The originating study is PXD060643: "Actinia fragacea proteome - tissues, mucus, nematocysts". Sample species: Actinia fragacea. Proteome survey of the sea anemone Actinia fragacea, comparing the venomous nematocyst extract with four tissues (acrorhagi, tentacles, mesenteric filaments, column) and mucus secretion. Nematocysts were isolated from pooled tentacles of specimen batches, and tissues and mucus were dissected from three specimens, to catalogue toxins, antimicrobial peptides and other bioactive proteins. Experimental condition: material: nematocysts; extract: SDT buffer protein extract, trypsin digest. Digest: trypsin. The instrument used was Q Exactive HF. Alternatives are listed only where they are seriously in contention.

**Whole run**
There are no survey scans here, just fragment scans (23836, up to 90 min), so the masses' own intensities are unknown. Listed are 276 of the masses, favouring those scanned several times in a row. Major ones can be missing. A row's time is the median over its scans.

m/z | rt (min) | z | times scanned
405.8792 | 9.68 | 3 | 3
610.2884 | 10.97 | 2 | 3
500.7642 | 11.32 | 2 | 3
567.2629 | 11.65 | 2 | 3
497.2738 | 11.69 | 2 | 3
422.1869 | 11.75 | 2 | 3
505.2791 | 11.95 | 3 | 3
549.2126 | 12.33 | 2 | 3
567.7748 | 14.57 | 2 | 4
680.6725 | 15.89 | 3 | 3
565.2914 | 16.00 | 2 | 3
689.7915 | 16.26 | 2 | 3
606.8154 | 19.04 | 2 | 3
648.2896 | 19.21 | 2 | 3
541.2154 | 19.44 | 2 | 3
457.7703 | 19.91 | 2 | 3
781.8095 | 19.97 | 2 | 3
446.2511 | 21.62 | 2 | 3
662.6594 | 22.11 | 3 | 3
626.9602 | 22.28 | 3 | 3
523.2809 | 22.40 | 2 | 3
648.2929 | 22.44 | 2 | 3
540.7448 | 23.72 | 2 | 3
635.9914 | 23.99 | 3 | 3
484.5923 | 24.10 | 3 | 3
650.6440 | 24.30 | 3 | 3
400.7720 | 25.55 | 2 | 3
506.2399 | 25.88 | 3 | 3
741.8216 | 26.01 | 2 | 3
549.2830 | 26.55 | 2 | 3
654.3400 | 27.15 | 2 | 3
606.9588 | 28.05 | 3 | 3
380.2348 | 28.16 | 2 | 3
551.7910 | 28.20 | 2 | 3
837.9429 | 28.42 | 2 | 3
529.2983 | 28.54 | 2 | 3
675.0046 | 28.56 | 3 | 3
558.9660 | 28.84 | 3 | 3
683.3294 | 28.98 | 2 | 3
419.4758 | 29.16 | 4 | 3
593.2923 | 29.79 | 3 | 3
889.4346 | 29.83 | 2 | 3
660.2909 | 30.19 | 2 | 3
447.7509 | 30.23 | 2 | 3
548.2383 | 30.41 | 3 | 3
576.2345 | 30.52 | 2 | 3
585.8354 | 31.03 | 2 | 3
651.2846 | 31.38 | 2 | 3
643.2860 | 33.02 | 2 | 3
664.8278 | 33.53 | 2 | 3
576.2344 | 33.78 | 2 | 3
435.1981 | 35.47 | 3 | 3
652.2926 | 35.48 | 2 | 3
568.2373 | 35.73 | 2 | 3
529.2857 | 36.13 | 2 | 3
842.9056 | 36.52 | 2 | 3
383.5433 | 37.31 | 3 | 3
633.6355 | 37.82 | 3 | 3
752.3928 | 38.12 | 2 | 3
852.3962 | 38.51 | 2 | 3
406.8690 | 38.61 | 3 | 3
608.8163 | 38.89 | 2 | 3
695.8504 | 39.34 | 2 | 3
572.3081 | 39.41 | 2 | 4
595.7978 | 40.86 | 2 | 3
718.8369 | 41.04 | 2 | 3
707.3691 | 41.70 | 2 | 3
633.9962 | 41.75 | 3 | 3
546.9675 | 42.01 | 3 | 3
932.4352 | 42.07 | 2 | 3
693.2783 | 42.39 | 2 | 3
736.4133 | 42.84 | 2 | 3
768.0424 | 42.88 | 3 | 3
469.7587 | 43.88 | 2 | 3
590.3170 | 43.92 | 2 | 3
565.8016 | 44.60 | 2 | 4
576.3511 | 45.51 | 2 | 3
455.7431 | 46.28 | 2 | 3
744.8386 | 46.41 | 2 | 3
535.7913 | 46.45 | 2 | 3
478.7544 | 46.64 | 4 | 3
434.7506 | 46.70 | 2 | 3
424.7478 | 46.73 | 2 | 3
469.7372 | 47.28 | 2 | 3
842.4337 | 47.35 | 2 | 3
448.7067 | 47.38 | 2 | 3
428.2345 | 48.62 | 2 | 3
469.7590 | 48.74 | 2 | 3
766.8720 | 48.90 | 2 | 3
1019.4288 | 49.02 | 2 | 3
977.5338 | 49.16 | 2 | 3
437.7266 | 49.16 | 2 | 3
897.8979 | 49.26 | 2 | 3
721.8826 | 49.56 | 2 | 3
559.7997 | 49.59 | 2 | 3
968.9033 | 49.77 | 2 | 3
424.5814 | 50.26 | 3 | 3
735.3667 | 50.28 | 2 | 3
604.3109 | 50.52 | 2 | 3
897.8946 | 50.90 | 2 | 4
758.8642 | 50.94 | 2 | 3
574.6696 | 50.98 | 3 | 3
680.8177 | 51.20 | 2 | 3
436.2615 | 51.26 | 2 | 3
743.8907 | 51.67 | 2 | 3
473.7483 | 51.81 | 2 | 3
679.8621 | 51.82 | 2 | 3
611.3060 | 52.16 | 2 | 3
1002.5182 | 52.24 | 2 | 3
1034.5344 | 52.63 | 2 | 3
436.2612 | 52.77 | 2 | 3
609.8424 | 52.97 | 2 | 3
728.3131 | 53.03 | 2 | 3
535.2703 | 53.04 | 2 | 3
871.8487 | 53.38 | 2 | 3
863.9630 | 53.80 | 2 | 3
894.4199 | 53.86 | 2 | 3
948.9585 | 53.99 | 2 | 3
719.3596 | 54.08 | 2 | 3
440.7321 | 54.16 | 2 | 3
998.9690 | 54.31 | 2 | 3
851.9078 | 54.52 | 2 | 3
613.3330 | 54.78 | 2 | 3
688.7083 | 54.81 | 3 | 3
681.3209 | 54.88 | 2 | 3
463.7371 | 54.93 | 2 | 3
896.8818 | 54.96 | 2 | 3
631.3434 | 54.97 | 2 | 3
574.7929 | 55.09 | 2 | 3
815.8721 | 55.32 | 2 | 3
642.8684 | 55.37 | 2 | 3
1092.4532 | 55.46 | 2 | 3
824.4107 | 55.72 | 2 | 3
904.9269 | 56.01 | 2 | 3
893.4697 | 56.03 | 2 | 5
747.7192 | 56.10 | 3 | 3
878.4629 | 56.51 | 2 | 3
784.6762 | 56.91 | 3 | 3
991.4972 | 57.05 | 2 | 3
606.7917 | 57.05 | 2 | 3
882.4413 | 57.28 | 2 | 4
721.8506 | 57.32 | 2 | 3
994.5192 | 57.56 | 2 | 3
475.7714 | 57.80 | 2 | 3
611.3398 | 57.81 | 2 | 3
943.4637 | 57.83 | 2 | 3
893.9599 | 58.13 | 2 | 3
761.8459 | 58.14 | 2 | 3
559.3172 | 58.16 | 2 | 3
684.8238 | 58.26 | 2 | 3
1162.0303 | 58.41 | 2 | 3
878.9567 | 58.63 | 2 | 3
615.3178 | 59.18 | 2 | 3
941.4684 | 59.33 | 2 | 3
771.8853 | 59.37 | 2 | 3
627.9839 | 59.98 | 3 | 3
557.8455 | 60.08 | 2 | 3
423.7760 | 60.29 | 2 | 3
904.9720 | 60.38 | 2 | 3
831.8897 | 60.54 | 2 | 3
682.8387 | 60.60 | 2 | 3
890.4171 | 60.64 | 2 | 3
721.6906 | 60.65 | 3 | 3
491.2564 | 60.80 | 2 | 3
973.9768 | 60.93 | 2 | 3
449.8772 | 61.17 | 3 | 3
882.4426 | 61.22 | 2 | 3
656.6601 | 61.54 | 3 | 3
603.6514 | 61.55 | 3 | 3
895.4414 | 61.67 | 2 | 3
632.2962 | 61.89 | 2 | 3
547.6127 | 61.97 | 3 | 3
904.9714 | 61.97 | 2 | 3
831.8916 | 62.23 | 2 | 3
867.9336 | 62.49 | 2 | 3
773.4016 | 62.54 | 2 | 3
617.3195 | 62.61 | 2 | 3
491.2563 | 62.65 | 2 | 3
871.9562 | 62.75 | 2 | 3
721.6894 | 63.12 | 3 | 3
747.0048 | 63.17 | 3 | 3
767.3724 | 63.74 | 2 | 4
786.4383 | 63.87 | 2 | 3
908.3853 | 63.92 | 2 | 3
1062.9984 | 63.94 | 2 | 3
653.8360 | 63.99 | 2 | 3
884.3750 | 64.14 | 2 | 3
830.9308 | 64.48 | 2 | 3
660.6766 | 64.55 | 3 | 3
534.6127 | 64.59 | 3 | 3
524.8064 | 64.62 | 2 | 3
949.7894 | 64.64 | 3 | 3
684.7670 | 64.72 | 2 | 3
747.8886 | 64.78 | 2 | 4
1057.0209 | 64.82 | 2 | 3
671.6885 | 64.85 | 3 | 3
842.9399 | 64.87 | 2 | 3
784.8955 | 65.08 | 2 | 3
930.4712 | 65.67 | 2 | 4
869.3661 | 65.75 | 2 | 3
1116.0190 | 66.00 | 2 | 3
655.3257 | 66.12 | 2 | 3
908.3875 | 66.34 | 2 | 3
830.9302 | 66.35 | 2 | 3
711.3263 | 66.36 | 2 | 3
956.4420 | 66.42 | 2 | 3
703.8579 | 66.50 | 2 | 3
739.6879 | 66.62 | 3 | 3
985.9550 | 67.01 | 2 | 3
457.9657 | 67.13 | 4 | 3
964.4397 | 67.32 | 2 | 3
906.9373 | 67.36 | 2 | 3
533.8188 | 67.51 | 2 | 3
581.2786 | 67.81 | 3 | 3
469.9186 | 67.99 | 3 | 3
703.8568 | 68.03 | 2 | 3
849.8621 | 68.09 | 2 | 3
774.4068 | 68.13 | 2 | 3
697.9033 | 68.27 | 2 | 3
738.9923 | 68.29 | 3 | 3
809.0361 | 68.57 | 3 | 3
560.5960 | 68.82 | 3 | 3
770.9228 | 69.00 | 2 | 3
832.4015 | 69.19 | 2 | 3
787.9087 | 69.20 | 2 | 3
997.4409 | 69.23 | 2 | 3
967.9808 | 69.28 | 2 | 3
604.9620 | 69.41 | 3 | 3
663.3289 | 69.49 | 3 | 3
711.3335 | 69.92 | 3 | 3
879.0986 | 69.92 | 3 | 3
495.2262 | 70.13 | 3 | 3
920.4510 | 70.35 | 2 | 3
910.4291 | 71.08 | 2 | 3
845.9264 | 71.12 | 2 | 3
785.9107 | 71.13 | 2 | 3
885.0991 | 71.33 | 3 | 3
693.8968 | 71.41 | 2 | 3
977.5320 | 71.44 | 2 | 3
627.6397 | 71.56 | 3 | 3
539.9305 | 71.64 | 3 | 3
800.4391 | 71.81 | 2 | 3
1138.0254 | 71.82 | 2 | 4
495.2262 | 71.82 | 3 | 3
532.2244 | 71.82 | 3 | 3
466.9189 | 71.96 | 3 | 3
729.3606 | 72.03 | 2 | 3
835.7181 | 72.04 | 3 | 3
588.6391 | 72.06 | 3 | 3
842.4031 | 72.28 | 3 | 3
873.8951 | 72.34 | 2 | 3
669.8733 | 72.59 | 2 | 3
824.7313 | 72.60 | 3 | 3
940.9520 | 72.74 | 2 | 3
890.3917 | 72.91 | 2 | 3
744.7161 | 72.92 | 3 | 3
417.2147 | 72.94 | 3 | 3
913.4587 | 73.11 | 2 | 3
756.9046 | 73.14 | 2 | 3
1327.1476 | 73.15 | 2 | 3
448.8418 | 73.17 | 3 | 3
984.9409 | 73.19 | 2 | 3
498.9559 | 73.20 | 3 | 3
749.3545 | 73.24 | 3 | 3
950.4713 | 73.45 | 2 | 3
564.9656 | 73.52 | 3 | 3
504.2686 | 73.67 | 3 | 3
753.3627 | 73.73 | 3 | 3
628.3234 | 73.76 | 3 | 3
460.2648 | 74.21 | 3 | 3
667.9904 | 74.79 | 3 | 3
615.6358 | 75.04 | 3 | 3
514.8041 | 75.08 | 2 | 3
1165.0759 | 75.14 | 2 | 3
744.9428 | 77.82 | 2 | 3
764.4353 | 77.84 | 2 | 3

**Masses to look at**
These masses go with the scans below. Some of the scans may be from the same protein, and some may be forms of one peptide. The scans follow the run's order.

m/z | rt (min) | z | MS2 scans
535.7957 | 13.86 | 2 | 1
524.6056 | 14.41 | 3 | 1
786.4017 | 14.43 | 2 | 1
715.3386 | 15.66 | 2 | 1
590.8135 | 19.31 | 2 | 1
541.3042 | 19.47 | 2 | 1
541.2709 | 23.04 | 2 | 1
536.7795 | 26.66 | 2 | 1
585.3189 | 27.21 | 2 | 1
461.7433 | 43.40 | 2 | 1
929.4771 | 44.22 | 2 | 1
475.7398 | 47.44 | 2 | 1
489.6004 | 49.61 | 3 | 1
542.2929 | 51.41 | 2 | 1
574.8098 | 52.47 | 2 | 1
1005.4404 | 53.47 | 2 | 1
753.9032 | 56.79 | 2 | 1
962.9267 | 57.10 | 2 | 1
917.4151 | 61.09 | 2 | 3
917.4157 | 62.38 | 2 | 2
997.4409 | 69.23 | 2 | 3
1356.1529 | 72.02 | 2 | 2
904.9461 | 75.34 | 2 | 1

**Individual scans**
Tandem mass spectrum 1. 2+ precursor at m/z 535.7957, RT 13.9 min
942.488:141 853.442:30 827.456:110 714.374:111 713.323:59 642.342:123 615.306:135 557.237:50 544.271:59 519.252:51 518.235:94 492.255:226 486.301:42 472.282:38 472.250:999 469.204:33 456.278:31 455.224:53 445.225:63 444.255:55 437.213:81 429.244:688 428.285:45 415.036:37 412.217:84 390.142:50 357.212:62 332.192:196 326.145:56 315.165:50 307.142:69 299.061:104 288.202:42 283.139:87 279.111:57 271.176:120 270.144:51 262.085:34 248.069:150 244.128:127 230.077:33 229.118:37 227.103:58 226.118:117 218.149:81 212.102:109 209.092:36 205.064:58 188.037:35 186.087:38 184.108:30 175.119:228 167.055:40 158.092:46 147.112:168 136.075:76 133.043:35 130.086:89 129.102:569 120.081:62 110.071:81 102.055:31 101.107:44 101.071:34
What each peak is: {"a1": 101.11, "y1-H2O": 129.10, "y1-NH3": 130.09, "y1": 147.11, "y2": 218.15, "b2-H2O": 226.12, "b2-NH3": 227.10, "b2": 244.13, "int(PNA)": 283.14, "y3-NH3": 315.17, "y3": 332.19, "b3": 357.21, "y4-NH3": 412.22, "a4": 428.29, "y4": 429.24, "b4": 456.28, "y5": 544.27, "y6": 615.31, "b6": 642.34, "y7": 714.37, "y8": 827.46, "b8": 853.44, "y9": 942.49}
Best match: KDLVADPNAK
Conf.: 99%
Protein: Protein kinase C (LOC116297255, A0A6P8I1B0, Actinia tenebrosa)

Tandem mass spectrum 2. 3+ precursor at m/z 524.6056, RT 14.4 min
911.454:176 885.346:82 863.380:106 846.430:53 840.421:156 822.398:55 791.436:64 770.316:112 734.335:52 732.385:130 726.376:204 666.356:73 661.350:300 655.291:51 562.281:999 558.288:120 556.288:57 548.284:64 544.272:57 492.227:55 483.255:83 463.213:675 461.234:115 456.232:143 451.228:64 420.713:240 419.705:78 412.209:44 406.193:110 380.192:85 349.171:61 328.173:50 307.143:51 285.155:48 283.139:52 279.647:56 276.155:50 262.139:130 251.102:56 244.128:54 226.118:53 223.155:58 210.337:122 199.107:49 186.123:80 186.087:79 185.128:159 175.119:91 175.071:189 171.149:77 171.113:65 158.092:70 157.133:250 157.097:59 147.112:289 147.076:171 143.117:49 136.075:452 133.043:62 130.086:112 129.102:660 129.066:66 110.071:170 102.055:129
What each peak is: {"y1-H2O": 129.10, "y1-NH3": 130.09, "int(AV-CO)": 143.12, "a2": 147.08, "y1": 147.11, "int(VG)": 157.10, "int(AN-CO)": 158.09, "int(AV)": 171.11, "b2": 175.07, "int(AN)": 186.09, "int(GK)": 186.12, "int(TP)": 199.11, "y2-H2O": 244.13, "y2": 262.14, "b6++": 279.65, "int(PAN)": 283.14, "int(NAV)": 285.16, "b7++": 328.17, "y3": 349.17, "int(PPAN)": 380.19, "y4": 406.19, "b9++": 420.71, "int(PPANA)": 451.23, "b10++": 456.23, "b5": 461.23, "y5": 463.21, "y6-H2O": 544.27, "y12++": 556.29, "b6": 558.29, "y6": 562.28, "y7": 661.35, "b8": 726.38, "y8": 732.39, "b9": 840.42, "y9": 846.43, "b10": 911.45}
Best match: SSGKTPPANAVVGGSDK
Conf.: 99%
Protein: Natterin-4-like (LOC116306141, A0A6P8IY19, Actinia tenebrosa)
Likely co-fragmented peptide: YDDYSEEK (2+), giving y2 276.16, y4 492.23, y5 655.29, y6 770.32, y7 885.35

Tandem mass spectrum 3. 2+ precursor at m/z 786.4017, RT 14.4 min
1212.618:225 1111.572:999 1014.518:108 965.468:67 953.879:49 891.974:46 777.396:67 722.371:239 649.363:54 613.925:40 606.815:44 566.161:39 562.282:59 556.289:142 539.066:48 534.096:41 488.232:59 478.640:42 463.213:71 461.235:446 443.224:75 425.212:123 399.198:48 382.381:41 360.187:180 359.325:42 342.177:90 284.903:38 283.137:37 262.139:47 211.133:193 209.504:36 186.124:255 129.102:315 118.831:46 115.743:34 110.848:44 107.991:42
The same neutral mass as scan 2, at another charge and at about the same time. The peaks in common include that scan's b5, y2, y5, y6 and y12++.
What each peak is: {"y1-H2O": 129.10, "int(GK)": 186.12, "y2": 262.14, "int(PAN)": 283.14, "b4-H2O": 342.18, "b4": 360.19, "b5-H2O": 443.22, "b5": 461.24, "y5": 463.21, "y12++": 556.29, "y6": 562.28, "y13++": 606.82, "p-H2O++": 777.40, "y11": 1014.52, "y12": 1111.57, "y13": 1212.62}
Best match: SSGKTPPANAVVGGSDK
Conf.: 90%
Protein: Natterin-4-like (LOC116306141, A0A6P8IY19, Actinia tenebrosa)

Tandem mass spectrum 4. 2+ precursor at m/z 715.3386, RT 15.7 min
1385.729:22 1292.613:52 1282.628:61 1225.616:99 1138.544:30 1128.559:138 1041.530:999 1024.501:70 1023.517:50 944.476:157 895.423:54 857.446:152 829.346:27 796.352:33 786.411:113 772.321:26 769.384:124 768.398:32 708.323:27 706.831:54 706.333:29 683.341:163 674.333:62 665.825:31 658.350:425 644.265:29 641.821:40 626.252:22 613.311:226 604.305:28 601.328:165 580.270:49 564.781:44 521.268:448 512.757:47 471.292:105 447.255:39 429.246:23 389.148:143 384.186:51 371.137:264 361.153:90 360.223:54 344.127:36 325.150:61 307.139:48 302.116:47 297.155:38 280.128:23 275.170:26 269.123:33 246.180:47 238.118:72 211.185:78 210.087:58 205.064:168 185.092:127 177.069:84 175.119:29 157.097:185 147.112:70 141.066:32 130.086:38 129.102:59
What each peak is: {"y1-H2O": 129.10, "y1-NH3": 130.09, "b2-CH4SO": 141.07, "y1": 147.11, "int(PS-CO)": 157.10, "a2": 177.07, "int(PS)": 185.09, "b2": 205.06, "b3-CH4SO": 238.12, "y2": 246.18, "b3": 302.12, "b4-CH4SO": 325.15, "y3": 360.22, "a4": 361.15, "b4-H2O": 371.14, "int(PSAQ)": 384.19, "b4": 389.15, "y4-H2O": 429.25, "y4": 447.26, "y11-NH3++": 512.76, "y11++": 521.27, "y12++": 564.78, "b7-CH4SO": 580.27, "y6": 601.33, "y13-H2O++": 604.31, "y13++": 613.31, "b7-H2O": 626.25, "y14++": 641.82, "b7": 644.27, "y7": 658.35, "p-CH4SO++": 683.34, "p-H2O++": 706.33, "p-NH3++": 706.83, "y8-H2O": 768.40, "y8-NH3": 769.38, "b8": 772.32, "y8": 786.41, "b9": 829.35, "y9": 857.45, "y10": 944.48, "y11-H2O": 1023.52, "y11-NH3": 1024.50, "y11": 1041.53, "y12": 1128.56, "y13": 1225.62, "y14": 1282.63}
Best match: M[Oxidation]GPSPSAQGPGSNVK
Conf.: 99%
Protein: Ras-related protein Rab-1A (LOC116302738, A0A6P8ILU8, Actinia tenebrosa)

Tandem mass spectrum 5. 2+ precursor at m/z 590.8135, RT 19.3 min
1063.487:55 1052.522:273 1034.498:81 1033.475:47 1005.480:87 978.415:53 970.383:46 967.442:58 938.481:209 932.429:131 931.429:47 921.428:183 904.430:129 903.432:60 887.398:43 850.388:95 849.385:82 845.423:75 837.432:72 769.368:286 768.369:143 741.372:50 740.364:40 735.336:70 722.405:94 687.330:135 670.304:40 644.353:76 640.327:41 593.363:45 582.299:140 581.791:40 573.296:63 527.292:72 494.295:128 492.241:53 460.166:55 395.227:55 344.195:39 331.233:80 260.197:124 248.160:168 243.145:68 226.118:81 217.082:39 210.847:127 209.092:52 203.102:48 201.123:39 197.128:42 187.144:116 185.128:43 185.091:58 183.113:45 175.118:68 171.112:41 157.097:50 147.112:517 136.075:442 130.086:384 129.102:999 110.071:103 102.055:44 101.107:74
What each peak is: {"a1": 101.11, "Imm-E": 102.06, "y1-H2O": 129.10, "y1-NH3": 130.09, "Imm-Y": 136.08, "y1": 147.11, "int(AI)": 185.13, "int(TD)": 217.08, "b2-NH3": 226.12, "b2": 243.15, "y2": 260.20, "y3": 331.23, "b3": 344.20, "int(NTDE)": 460.17, "y4": 494.30, "p-NH3++": 582.30, "y5": 593.36, "b6-NH3": 670.30, "b6": 687.33, "y6": 722.41, "y7": 837.43, "b7": 850.39, "b8": 921.43, "y8": 938.48, "y9": 1052.52}
Best match: KNTDEVYAIK
Conf.: 99%
Protein: Protein kinase C (LOC116297255, A0A6P8I1B0, Actinia tenebrosa)

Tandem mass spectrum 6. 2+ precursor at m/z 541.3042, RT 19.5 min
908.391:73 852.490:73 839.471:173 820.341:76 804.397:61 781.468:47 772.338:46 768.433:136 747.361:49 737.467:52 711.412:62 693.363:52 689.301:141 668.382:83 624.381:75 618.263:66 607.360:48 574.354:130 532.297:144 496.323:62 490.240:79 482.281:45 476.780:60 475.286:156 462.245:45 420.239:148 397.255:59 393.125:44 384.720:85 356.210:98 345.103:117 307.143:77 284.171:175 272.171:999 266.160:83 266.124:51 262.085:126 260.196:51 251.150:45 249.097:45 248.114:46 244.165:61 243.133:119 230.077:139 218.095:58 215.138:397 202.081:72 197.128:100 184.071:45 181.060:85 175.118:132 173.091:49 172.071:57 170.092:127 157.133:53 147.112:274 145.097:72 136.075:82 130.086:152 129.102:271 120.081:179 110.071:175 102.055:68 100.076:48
What each peak is: {"a1": 102.06, "Imm-H": 110.07, "y1-H2O": 129.10, "y1-NH3": 130.09, "y1": 147.11, "a2": 215.14, "b2": 243.13, "y2": 260.20, "int(AGH)": 266.12, "y6++": 356.21, "y7++": 384.72, "y8++": 420.24, "y4": 475.29, "y9++": 476.78, "b5-H2O": 490.24, "p-H2O++": 532.30, "y5": 574.35, "y6": 711.41, "y7": 768.43, "b8-H2O": 804.40, "y8": 839.47}
Best match: ELAGHVTNLK
Conf.: 99%
Protein: Ferritin (LOC116295310, A0A6P8I236, Actinia tenebrosa)
Likely co-fragmented peptide: NM[Oxidation]MAAC[Carbamidomethyl]DPR (2+), giving y1 175.12, b2 262.09, y2 272.17, b3 393.13, y5 618.26, y6 689.30, y7 820.34

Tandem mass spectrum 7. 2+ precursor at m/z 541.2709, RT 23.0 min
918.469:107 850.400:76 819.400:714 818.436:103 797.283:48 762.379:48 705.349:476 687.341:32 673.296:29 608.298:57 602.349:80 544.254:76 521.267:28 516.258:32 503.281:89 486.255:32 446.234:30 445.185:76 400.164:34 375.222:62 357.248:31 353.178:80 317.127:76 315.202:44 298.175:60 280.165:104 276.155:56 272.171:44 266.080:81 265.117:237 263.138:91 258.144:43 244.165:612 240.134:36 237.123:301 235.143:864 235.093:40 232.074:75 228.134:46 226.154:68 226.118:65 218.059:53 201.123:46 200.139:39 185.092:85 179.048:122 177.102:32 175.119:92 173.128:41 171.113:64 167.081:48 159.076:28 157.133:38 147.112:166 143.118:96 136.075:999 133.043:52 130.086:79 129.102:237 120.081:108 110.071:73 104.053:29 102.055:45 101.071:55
What each peak is: {"Imm-Q": 101.07, "Imm-E": 102.06, "y1-H2O": 129.10, "y1-NH3": 130.09, "Imm-C(cam)": 133.04, "Imm-Y": 136.08, "y1": 147.11, "int(VQ-CO)": 200.14, "int(GC[Carbamidomethyl])": 218.06, "int(VQ)": 228.13, "a2": 235.14, "y2-H2O": 258.14, "b2": 263.14, "y2": 276.16, "int(VGC[Carbamidomethyl])": 317.13, "y3": 375.22, "int(GC[Carbamidomethyl]VQ)": 445.19, "y4-NH3": 486.26, "y4": 503.28, "y5": 602.35, "y6": 762.38, "y7": 819.40, "y8": 918.47}
Best match: YVGC[Carbamidomethyl]VQVEK
Conf.: 99%
Protein: SHC-transforming protein 1-like (LOC116299283, A0A6P8I717, Actinia tenebrosa)

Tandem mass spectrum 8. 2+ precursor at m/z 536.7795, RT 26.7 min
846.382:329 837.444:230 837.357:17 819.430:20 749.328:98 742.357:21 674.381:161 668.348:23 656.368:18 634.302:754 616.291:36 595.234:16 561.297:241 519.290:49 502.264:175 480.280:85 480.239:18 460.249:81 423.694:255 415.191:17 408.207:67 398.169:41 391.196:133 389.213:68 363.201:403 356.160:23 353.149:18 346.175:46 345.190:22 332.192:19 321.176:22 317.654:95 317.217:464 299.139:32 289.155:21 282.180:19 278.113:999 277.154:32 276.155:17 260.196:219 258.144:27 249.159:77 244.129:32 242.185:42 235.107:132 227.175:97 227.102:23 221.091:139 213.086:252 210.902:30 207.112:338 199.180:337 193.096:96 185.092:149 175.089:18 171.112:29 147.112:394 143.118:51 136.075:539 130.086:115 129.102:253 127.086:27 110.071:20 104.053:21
What each peak is: {"y1-H2O": 129.10, "y1-NH3": 130.09, "y1": 147.11, "a2": 199.18, "b2": 227.18, "y6++": 317.65, "y3": 321.18, "y4": 408.21, "y8++": 423.69, "y9++": 480.24, "y6-H2O": 616.29, "y6": 634.30, "y7": 749.33, "y8": 846.38}
Best match: LLPDPESSSK
Conf.: 99%
Protein: Protein kinase C (LOC116297255, A0A6P8I1B0, Actinia tenebrosa)

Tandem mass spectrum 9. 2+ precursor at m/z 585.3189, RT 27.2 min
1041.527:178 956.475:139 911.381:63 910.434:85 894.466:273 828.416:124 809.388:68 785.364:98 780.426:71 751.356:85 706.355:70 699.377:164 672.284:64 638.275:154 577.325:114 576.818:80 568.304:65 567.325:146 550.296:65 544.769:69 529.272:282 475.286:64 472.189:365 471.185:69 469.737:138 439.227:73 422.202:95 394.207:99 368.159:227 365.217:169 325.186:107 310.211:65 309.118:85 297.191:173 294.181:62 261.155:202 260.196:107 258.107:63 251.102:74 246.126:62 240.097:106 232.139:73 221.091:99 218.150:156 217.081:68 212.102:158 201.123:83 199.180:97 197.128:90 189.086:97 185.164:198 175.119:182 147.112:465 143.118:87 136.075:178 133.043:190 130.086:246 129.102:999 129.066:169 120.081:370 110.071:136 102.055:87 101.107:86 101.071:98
What each peak is: {"a1": 101.11, "Imm-F": 120.08, "y1-H2O": 129.10, "y1-NH3": 130.09, "y1": 147.11, "y2": 260.20, "y8-NH3++": 439.23, "y4": 475.29, "y7": 780.43, "b7": 809.39, "y8": 894.47, "b8": 910.43, "y9": 1041.53}
Best match: KFNGTFNTLK
Conf.: 99%
Protein: Adenosylhomocysteinase (LOC116289498, A0A6P8H9S9, Actinia tenebrosa)

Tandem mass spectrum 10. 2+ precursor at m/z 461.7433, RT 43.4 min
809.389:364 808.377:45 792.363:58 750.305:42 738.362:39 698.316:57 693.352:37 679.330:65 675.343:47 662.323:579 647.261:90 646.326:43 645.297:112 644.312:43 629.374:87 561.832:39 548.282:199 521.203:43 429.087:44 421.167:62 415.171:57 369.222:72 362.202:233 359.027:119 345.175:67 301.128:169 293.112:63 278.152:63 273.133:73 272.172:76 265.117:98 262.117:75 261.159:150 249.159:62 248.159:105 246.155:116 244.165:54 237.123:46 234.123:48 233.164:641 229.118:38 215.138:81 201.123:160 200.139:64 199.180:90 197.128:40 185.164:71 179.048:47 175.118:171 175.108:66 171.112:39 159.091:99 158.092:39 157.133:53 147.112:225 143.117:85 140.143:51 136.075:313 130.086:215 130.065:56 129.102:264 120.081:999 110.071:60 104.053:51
What each peak is: {"Imm-F": 120.08, "y1-H2O": 129.10, "y1-NH3": 130.09, "y1": 147.11, "Imm-W": 159.09, "a2": 233.16, "int(FN-CO)": 234.12, "y2": 248.16, "b2": 261.16, "int(FN)": 262.12, "int(NW-CO)": 273.13, "int(NW)": 301.13, "y3-NH3": 345.18, "y3": 362.20, "int(NWN)": 415.17, "y4": 548.28, "y5-H2O": 644.31, "y5-NH3": 645.30, "y5": 662.32, "y6-NH3": 792.36, "y6": 809.39}
Best match: LFNWNTK
Conf.: 99%
Protein: Signal peptidase complex subunit 3 (LOC116291517, A0A6P8HHV1, Actinia tenebrosa)

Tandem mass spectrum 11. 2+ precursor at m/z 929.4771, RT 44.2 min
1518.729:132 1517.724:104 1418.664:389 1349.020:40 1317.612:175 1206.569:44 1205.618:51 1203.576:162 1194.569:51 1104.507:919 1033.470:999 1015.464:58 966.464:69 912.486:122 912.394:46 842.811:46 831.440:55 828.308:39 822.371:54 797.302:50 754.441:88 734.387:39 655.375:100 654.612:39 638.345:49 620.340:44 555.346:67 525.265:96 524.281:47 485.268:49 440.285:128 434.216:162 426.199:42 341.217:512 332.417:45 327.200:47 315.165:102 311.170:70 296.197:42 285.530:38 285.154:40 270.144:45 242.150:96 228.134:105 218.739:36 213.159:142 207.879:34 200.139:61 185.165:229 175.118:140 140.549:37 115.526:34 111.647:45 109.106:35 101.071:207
What each peak is: {"Imm-Q": 101.07, "y1": 175.12, "a2": 185.17, "int(QV-CO)": 200.14, "b2": 213.16, "int(QV)": 228.13, "int(IQ)": 242.15, "int(NVA)": 285.15, "int(VTN)": 315.17, "b3": 341.22, "y3": 434.22, "b4": 440.29, "b6-NH3": 638.35, "b6": 655.38, "b7": 754.44, "y7": 822.37, "y9-H2O": 1015.46, "y9": 1033.47, "y10": 1104.51, "y11": 1203.58, "y12": 1317.61, "y13": 1418.66, "y14": 1517.72, "y14 isotope": 1518.73}
Best match: VIQVTNVAPNATTDQMR
Conf.: 99%
Protein: Probable splicing factor, arginine/serine-rich 7 (LOC116302769, A0A6P8INQ6, Actinia tenebrosa)

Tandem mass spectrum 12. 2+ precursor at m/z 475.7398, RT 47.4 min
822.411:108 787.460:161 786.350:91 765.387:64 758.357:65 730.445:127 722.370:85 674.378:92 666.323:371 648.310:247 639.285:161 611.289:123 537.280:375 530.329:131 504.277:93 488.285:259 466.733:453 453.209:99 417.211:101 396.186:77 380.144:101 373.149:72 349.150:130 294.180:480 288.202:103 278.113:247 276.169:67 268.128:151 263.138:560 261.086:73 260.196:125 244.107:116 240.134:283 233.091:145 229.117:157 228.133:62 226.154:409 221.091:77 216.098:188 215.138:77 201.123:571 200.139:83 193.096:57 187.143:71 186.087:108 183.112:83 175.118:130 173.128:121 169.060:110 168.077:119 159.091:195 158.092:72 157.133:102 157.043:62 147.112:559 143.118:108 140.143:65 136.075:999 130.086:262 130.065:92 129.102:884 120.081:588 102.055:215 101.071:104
What each peak is: {"a1": 101.07, "Imm-E": 102.06, "Imm-F": 120.08, "y1-H2O": 129.10, "y1-NH3": 130.09, "y1": 147.11, "a2": 158.09, "Imm-W": 159.09, "b2-H2O": 168.08, "b2-NH3": 169.06, "b2": 186.09, "b3-NH3": 268.13, "y2-H2O": 276.17, "y2": 294.18, "int(EGW)": 373.15, "b4-H2O": 396.19, "b5-H2O": 453.21, "p-H2O++": 466.73, "y4": 537.28, "b6-H2O": 639.29, "y5-H2O": 648.31, "y5": 666.32, "y6": 765.39, "b7-H2O": 786.35, "y7": 822.41}
Best match: QGVEGWFK
Conf.: 99%
Protein: Protein kinase C (LOC116297255, A0A6P8I1B0, Actinia tenebrosa)

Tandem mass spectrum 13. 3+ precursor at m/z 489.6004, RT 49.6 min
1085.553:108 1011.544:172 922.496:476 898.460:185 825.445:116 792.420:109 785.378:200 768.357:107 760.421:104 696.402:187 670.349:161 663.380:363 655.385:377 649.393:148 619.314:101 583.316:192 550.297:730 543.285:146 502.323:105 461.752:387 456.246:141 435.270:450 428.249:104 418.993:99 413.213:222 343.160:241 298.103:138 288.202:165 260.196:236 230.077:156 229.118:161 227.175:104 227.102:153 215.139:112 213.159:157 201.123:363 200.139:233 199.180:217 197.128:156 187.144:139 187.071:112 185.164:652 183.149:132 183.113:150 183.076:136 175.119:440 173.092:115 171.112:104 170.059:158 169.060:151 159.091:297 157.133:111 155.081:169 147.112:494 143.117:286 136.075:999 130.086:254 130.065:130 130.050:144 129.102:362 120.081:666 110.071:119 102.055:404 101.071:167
What each peak is: {"Imm-E": 102.06, "Imm-H": 110.07, "y1-H2O": 129.10, "y1-NH3": 130.09, "y1": 147.11, "a2": 201.12, "b2": 229.12, "y2": 260.20, "b3": 343.16, "a4": 428.25, "b4": 456.25, "y5": 583.32, "y6": 670.35, "y7-NH3": 768.36, "y7": 785.38, "y8": 898.46, "y9": 1011.54}
Best match: LDNILLDSEGHIK
Conf.: 99%
Protein: a variant or close relative of Protein kinase C (LOC116297255, A0A6P8I1B0, Actinia tenebrosa)
Likely co-fragmented peptide: EGELDFIR (2+), giving y1 175.12, b2 187.07, y2 288.20, y3 435.27, y4 550.30, y5 663.38, y6 792.42

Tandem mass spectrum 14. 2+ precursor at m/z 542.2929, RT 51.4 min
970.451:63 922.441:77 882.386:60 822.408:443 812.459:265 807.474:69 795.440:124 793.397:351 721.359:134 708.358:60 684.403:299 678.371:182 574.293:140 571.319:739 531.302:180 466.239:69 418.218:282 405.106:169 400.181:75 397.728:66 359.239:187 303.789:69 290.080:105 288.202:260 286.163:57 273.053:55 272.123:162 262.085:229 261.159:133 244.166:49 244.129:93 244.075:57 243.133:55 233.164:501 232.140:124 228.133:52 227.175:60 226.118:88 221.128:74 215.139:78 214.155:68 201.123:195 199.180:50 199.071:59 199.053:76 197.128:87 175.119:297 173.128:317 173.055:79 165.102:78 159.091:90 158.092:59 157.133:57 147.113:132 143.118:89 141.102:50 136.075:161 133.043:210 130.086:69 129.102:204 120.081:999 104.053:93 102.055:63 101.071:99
What each peak is: {"Imm-Q": 101.07, "y1-NH3": 158.09, "b2": 173.06, "y1": 175.12, "a3": 244.13, "b3": 272.12, "y5++": 286.16, "y3": 359.24, "y7-H2O++": 397.73, "b4": 400.18, "y5": 571.32, "y6": 684.40, "y7-NH3": 795.44, "y7": 812.46}
Best match: DGVQLPDIAR
Conf.: 99%
Protein: DBH-like monooxygenase protein 1 (LOC116294045, A0A6P8HP32, Actinia tenebrosa)

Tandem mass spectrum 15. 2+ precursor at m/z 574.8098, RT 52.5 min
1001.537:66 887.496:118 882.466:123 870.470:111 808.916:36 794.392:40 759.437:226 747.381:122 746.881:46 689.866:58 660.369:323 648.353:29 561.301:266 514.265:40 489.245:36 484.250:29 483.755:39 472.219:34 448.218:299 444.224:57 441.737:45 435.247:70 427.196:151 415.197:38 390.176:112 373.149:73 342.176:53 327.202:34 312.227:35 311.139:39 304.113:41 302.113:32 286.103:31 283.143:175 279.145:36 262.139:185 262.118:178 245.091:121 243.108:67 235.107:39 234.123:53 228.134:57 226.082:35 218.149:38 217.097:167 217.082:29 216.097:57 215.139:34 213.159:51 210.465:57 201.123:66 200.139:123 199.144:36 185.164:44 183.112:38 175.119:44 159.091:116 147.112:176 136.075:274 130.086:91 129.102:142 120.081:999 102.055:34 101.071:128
What each peak is: {"Imm-Q": 101.07, "Imm-F": 120.08, "y1-H2O": 129.10, "y1-NH3": 130.09, "y1": 147.11, "Imm-W": 159.09, "int(VL-CO)": 185.16, "int(VV)": 199.14, "int(QV-CO)": 200.14, "int(VL)": 213.16, "int(QV)": 228.13, "a2": 234.12, "int(NQ)": 243.11, "b2-NH3": 245.09, "b2": 262.12, "y2": 262.14, "int(WD)": 302.11, "int(VVL)": 312.23, "int(QVV)": 327.20, "int(NQV)": 342.18, "b3-NH3": 373.15, "b3": 390.18, "int(LWD)": 415.20, "y7-H2O++": 435.25, "y3": 448.22, "b4-NH3": 472.22, "b4": 489.25, "int(VLWD)": 514.27, "y4": 561.30, "y5": 660.37, "y6": 759.44, "y7-NH3": 870.47, "y7": 887.50, "y8": 1001.54}
Best match: FNQVVLWDK
Conf.: 99%
Protein: Signal peptidase complex subunit 3 (LOC116291517, A0A6P8HHV1, Actinia tenebrosa)

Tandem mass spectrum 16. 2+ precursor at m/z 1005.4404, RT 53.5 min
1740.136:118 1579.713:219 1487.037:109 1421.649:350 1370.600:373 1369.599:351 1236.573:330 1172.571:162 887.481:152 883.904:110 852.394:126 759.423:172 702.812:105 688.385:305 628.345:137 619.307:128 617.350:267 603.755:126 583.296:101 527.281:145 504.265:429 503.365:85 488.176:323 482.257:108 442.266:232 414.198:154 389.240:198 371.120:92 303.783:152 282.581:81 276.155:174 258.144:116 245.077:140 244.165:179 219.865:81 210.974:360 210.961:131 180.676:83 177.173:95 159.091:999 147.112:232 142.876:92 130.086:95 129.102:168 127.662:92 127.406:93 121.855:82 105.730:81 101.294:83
What each peak is: {"y1-H2O": 129.10, "y1-NH3": 130.09, "y1": 147.11, "Imm-W": 159.09, "b2": 245.08, "y2-H2O": 258.14, "y2": 276.16, "y3": 389.24, "b4": 488.18, "y4": 504.27, "y5": 617.35, "y6": 688.39, "y13-NH3++": 702.81, "y7": 759.42, "y8": 887.48, "y11-CH4SO": 1172.57, "y11": 1236.57, "y13": 1421.65, "y15": 1579.71}
Best match: DEWGTGQDSM[Oxidation]QAALDLEK
Conf.: 99%
Protein: Ferritin (LOC116295310, A0A6P8I236, Actinia tenebrosa)

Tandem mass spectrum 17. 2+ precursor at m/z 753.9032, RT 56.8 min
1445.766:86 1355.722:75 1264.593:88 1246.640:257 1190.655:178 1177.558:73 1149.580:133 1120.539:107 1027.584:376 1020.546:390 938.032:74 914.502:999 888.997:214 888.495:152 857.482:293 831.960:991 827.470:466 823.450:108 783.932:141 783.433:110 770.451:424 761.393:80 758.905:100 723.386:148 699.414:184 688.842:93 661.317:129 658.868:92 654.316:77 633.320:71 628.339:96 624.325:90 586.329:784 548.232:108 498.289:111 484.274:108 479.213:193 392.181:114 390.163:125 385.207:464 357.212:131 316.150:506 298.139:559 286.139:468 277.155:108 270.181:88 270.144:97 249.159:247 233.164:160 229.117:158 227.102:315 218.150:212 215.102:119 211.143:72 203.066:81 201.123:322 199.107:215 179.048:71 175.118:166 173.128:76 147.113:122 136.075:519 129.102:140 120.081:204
What each peak is: {"Imm-F": 120.08, "Imm-Y": 136.08, "y1": 175.12, "a2": 233.16, "int(PEY)": 390.16, "int(PEYSA)": 548.23, "y5": 586.33, "int(PEYSAI)": 661.32, "y12-NH3++": 688.84, "y6": 699.41, "y7": 770.45, "y8": 857.48, "y9": 1020.55, "y10": 1149.58, "y11": 1246.64}
Best match: LFPEYSAIPVQSR
Conf.: 99%
Protein: Probable splicing factor, arginine/serine-rich 7 (LOC116302769, A0A6P8INQ6, Actinia tenebrosa)

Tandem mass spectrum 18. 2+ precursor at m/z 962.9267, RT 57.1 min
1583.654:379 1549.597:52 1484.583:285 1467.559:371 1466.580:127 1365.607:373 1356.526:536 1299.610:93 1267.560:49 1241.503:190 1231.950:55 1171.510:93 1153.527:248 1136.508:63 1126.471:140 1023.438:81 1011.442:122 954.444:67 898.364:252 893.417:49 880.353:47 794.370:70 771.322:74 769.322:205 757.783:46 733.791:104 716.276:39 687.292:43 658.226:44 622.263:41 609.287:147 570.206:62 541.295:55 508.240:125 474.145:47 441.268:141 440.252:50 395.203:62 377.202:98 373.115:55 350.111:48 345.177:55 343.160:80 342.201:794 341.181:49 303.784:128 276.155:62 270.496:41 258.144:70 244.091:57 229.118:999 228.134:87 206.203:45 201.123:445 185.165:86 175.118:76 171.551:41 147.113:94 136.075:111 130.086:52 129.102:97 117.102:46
What each peak is: {"y1-H2O": 129.10, "y1-NH3": 130.09, "y1": 147.11, "a2": 201.12, "int(VQ)": 228.13, "b2": 229.12, "int(QD)": 244.09, "y2-H2O": 258.14, "y2": 276.16, "b3": 342.20, "int(VQD)": 343.16, "y3": 377.20, "b4": 441.27, "int(QDDD)": 474.15, "y4": 508.24, "y5": 609.29, "y12-H2O++": 733.79, "y6": 769.32, "y7-H2O": 880.35, "y7": 898.36, "y8": 1011.44, "y9": 1126.47, "y10": 1241.50, "y11": 1356.53, "y12-H2O": 1466.58, "y12-NH3": 1467.56, "y12": 1484.58, "y13": 1583.65}
Best match: DIIVQDDDIEC[Carbamidomethyl]TMTEK
Conf.: 99%
Protein: Protein kinase C (LOC116297255, A0A6P8I1B0, Actinia tenebrosa)
Likely co-fragmented peptide: TGVSLTPDPYATISC[Carbamidomethyl]EGR (2+), giving y1 175.12, b4 345.18, y8 893.42, y10 1153.53, y12 1365.61

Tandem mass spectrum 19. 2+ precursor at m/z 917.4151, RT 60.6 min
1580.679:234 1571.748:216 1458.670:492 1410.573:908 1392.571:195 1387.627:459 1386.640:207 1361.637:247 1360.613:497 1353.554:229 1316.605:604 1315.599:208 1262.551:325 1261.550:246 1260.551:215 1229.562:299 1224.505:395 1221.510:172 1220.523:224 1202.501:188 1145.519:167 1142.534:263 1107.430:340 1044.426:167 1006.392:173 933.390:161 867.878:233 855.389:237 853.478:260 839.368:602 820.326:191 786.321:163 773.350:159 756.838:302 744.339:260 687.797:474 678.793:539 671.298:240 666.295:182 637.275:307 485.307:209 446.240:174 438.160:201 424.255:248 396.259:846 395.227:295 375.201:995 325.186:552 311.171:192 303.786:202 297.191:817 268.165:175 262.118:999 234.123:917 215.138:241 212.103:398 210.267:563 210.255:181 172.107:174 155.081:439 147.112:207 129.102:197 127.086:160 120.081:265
What each peak is: {"Imm-F": 120.08, "a2": 129.10, "int(GPG)": 212.10, "int(PGL)": 268.17, "b4": 311.17, "int(GPGL)": 325.19, "a5": 396.26, "b5": 424.26, "y6": 671.30, "b14-H2O++": 756.84, "y7": 786.32, "y15++": 839.37, "y16++": 867.88, "y8": 933.39, "y9-NH3": 1044.43, "b11-H2O": 1145.52, "y10": 1224.51, "y11": 1353.55, "y12-H2O": 1392.57, "y12": 1410.57, "y14": 1580.68}
Best match: VGPGLGEYQFDHETLGD
Conf.: 99%
Protein: a variant or close relative of Ferritin (LOC116295310, A0A6P8I236, Actinia tenebrosa)

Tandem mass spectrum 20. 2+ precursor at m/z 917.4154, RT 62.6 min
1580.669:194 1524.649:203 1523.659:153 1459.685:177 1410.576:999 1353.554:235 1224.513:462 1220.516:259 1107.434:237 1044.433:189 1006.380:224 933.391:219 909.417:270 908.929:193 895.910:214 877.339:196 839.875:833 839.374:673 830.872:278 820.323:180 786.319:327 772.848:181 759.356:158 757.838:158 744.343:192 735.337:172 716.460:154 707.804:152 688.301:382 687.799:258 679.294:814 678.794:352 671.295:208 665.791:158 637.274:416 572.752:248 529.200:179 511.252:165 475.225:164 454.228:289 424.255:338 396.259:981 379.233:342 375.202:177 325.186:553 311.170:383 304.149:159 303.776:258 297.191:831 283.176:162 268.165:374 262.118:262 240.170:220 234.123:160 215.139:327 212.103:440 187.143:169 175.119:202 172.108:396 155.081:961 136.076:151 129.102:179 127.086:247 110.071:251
Same precursor as scan 19, but 2 min later. The peaks in common include scan 19's y6, y7, y8, y10, y11, y12, y14 and y15++.
What each peak is: {"Imm-H": 110.07, "a2": 129.10, "Imm-Y": 136.08, "int(GPG)": 212.10, "int(PGL)": 268.17, "a4": 283.18, "y3": 304.15, "b4": 311.17, "int(GPGL)": 325.19, "a5": 396.26, "b5": 424.26, "int(PGLGE)": 454.23, "int(FDHE)": 529.20, "y6": 671.30, "y7": 786.32, "y15++": 839.37, "y15++ isotope": 839.88, "y8": 933.39, "y10": 1224.51, "y11": 1353.55, "y12": 1410.58, "y13": 1523.66, "y13 isotope": 1524.65, "y14": 1580.67}
Best match: VGPGLGEYQFDHETLGD
Conf.: 99%
Protein: a variant or close relative of Ferritin (LOC116295310, A0A6P8I236, Actinia tenebrosa)

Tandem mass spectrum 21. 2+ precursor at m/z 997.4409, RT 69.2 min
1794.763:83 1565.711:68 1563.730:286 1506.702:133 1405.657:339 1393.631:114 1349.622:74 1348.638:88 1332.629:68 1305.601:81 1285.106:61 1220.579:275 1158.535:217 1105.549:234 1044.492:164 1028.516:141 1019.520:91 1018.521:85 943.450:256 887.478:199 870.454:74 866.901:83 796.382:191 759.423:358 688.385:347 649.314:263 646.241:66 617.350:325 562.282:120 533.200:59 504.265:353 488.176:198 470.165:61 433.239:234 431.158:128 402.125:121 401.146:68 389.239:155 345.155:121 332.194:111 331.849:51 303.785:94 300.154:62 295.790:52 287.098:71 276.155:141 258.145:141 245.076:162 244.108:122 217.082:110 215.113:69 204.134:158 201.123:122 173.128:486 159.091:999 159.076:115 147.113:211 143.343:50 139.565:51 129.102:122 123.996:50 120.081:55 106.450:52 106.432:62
Relative to scan 16, this peptide measures about 16.00 Da lighter. Recurring here: that scan's y1, y2, y3, y4, y5, y6, y7 and y8. Shifted by that mass: that scan's y11 to 1220.58, y13 to 1405.66, y15 to 1563.73.
What each peak is: {"y1-H2O": 129.10, "y1": 147.11, "int(GT)": 159.08, "Imm-W": 159.09, "a2": 217.08, "int(WG)": 244.11, "b2": 245.08, "y2-H2O": 258.15, "y2": 276.16, "int(ALD)": 300.15, "int(WGT)": 345.16, "y3": 389.24, "b3": 431.16, "b4-H2O": 470.17, "b4": 488.18, "y4": 504.27, "y5": 617.35, "b6": 646.24, "y6": 688.39, "y7": 759.42, "y16-NH3++": 866.90, "y8-NH3": 870.45, "y8": 887.48, "y9": 1018.52, "y9 isotope": 1019.52, "y10": 1105.55, "y11": 1220.58, "y12": 1348.64, "y13": 1405.66, "y14": 1506.70, "y15": 1563.73}
Best match: DEWGTGQDSMQAALDLEK
Conf.: 99%
Protein: Ferritin (LOC116295310, A0A6P8I236, Actinia tenebrosa)

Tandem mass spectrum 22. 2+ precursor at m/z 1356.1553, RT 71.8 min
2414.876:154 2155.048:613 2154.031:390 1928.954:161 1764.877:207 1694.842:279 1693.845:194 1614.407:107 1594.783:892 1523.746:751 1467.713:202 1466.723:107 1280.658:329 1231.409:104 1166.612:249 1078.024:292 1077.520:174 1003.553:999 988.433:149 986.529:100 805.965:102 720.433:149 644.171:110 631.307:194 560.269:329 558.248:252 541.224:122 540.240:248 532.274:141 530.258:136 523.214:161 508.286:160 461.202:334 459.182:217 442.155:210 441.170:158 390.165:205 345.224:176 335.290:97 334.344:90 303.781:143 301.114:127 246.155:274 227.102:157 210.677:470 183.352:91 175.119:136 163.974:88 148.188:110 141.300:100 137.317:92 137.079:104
What each peak is: {"y1": 175.12, "int(PE)": 227.10, "y2": 246.16, "int(N[Deamidated]GQ)": 301.11, "y3": 345.22, "int(PEY)": 390.17, "b5-H2O": 441.17, "b5-NH3": 442.16, "b5": 459.18, "int(PEYA)": 461.20, "y4": 508.29, "a6": 530.26, "b6-H2O": 540.24, "b6-NH3": 541.22, "b6": 558.25, "int(PEYAV)": 560.27, "int(PEYAVA)": 631.31, "y6": 720.43, "y9-NH3": 986.53, "y9": 1003.55, "y20++": 1077.52, "y20++ isotope": 1078.02, "y10": 1166.61, "y11": 1280.66, "y13": 1466.72, "y14": 1523.75, "y15": 1594.78, "y16": 1693.85, "y16 isotope": 1694.84, "y17": 1764.88, "y20": 2154.03, "y20 isotope": 2155.05}
Best match: ASN[Deamidated]GQVPEYAVAGGENYPGEVLYVAR
Conf.: 90%
Protein: Natterin-4-like (LOC116306141, A0A6P8IY19, Actinia tenebrosa)

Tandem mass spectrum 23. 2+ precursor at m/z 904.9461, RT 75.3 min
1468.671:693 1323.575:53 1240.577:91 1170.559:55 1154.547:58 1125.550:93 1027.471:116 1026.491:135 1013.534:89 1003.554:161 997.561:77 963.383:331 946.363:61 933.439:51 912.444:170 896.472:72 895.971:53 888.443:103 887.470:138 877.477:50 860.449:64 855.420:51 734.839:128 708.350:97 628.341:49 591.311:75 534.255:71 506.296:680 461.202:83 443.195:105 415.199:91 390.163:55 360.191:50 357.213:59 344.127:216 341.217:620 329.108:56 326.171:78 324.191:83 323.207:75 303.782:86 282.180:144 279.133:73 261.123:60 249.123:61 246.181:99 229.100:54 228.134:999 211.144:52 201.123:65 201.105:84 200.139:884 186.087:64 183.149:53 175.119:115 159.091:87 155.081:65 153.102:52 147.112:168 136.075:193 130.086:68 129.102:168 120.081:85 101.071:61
What each peak is: {"Imm-F": 120.08, "y1-H2O": 129.10, "y1-NH3": 130.09, "Imm-Y": 136.08, "y1": 147.11, "int(IP-CO)": 183.15, "a2": 200.14, "int(PM-CO)": 201.11, "int(IP)": 211.14, "b2": 228.13, "int(PM)": 229.10, "y2": 246.18, "int(PY)": 261.12, "b3-H2O": 323.21, "b3-NH3": 324.19, "b3": 341.22, "int(PMD)": 344.13, "int(PYV)": 360.19, "int(PMDV)": 443.20, "y4": 506.30, "y6": 708.35, "y13++": 734.84, "y7": 855.42, "y8": 912.44, "y9": 1026.49, "y10": 1125.55, "b11-H2O": 1170.56, "y11": 1240.58, "y13": 1468.67}
Best match: NLIPMDVNGFSDPYVK
Conf.: 99%
Protein: Protein kinase C (LOC116297255, A0A6P8I1B0, Actinia tenebrosa)

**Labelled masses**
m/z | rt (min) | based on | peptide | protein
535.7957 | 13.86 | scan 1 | KDLVADPNAK | Protein kinase C (A0A6P8I1B0)
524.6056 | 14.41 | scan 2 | SSGKTPPANAVVGGSDK | Natterin-4-like (A0A6P8IY19)
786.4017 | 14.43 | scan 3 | SSGKTPPANAVVGGSDK | Natterin-4-like (A0A6P8IY19)
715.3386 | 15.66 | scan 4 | M[Oxidation]GPSPSAQGPGSNVK | Ras-related protein Rab-1A (A0A6P8ILU8)
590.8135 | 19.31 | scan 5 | KNTDEVYAIK | Protein kinase C (A0A6P8I1B0)
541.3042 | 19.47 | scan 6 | ELAGHVTNLK | Ferritin (A0A6P8I236)
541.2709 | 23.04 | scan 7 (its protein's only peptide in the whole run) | YVGC[Carbamidomethyl]VQVEK | SHC-transforming protein 1-like (A0A6P8I717) (rests on one peptide)
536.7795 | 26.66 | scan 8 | LLPDPESSSK | Protein kinase C (A0A6P8I1B0)
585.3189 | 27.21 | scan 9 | KFNGTFNTLK | Adenosylhomocysteinase (A0A6P8H9S9)
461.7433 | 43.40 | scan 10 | LFNWNTK | Signal peptidase complex subunit 3 (A0A6P8HHV1)
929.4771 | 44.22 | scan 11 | VIQVTNVAPNATTDQMR | Probable splicing factor, arginine/serine-rich 7 (A0A6P8INQ6)
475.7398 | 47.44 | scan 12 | QGVEGWFK | Protein kinase C (A0A6P8I1B0)
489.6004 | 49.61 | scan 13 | LDNILLDSEGHIK | a variant or close relative of Protein kinase C (A0A6P8I1B0)
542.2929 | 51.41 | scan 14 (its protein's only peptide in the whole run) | DGVQLPDIAR | DBH-like monooxygenase protein 1 (A0A6P8HP32) (rests on one peptide)
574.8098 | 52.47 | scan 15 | FNQVVLWDK | Signal peptidase complex subunit 3 (A0A6P8HHV1)
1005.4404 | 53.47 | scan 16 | DEWGTGQDSM[Oxidation]QAALDLEK | Ferritin (A0A6P8I236)
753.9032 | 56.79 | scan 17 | LFPEYSAIPVQSR | Probable splicing factor, arginine/serine-rich 7 (A0A6P8INQ6)
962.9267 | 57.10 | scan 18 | DIIVQDDDIEC[Carbamidomethyl]TMTEK | Protein kinase C (A0A6P8I1B0)
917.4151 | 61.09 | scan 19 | VGPGLGEYQFDHETLGD | a variant or close relative of Ferritin (A0A6P8I236)
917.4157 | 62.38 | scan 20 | VGPGLGEYQFDHETLGD | a variant or close relative of Ferritin (A0A6P8I236)
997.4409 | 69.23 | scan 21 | DEWGTGQDSMQAALDLEK | Ferritin (A0A6P8I236)
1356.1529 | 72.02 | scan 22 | ASN[Deamidated]GQVPEYAVAGGENYPGEVLYVAR | Natterin-4-like (A0A6P8IY19)
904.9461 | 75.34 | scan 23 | NLIPMDVNGFSDPYVK | Protein kinase C (A0A6P8I1B0)

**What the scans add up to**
- Scans 1, 5, 8, 12, 13, 18 and 23: 7 peptides of Protein kinase C (LOC116297255, A0A6P8I1B0, Actinia tenebrosa) or of its close relatives.
- Scans 2, 3 and 22: 2 peptides of Natterin-4-like (LOC116306141, A0A6P8IY19, Actinia tenebrosa). These scans cover residues 32-57 and 107-123 of its 204 residues.
- Scans 6, 16, 19, 20 and 21: 3 peptides of Ferritin (LOC116295310, A0A6P8I236, Actinia tenebrosa) or of its close relatives.
- Scans 10 and 15: 2 peptides of Signal peptidase complex subunit 3 (LOC116291517, A0A6P8HHV1, Actinia tenebrosa). These scans cover residues 77-83 and 100-108 of its 180 residues.
- Scans 11 and 17: 2 peptides of Probable splicing factor, arginine/serine-rich 7 (LOC116302769, A0A6P8INQ6, Actinia tenebrosa). These scans cover residues 12-28 and 42-54 of its 673 residues.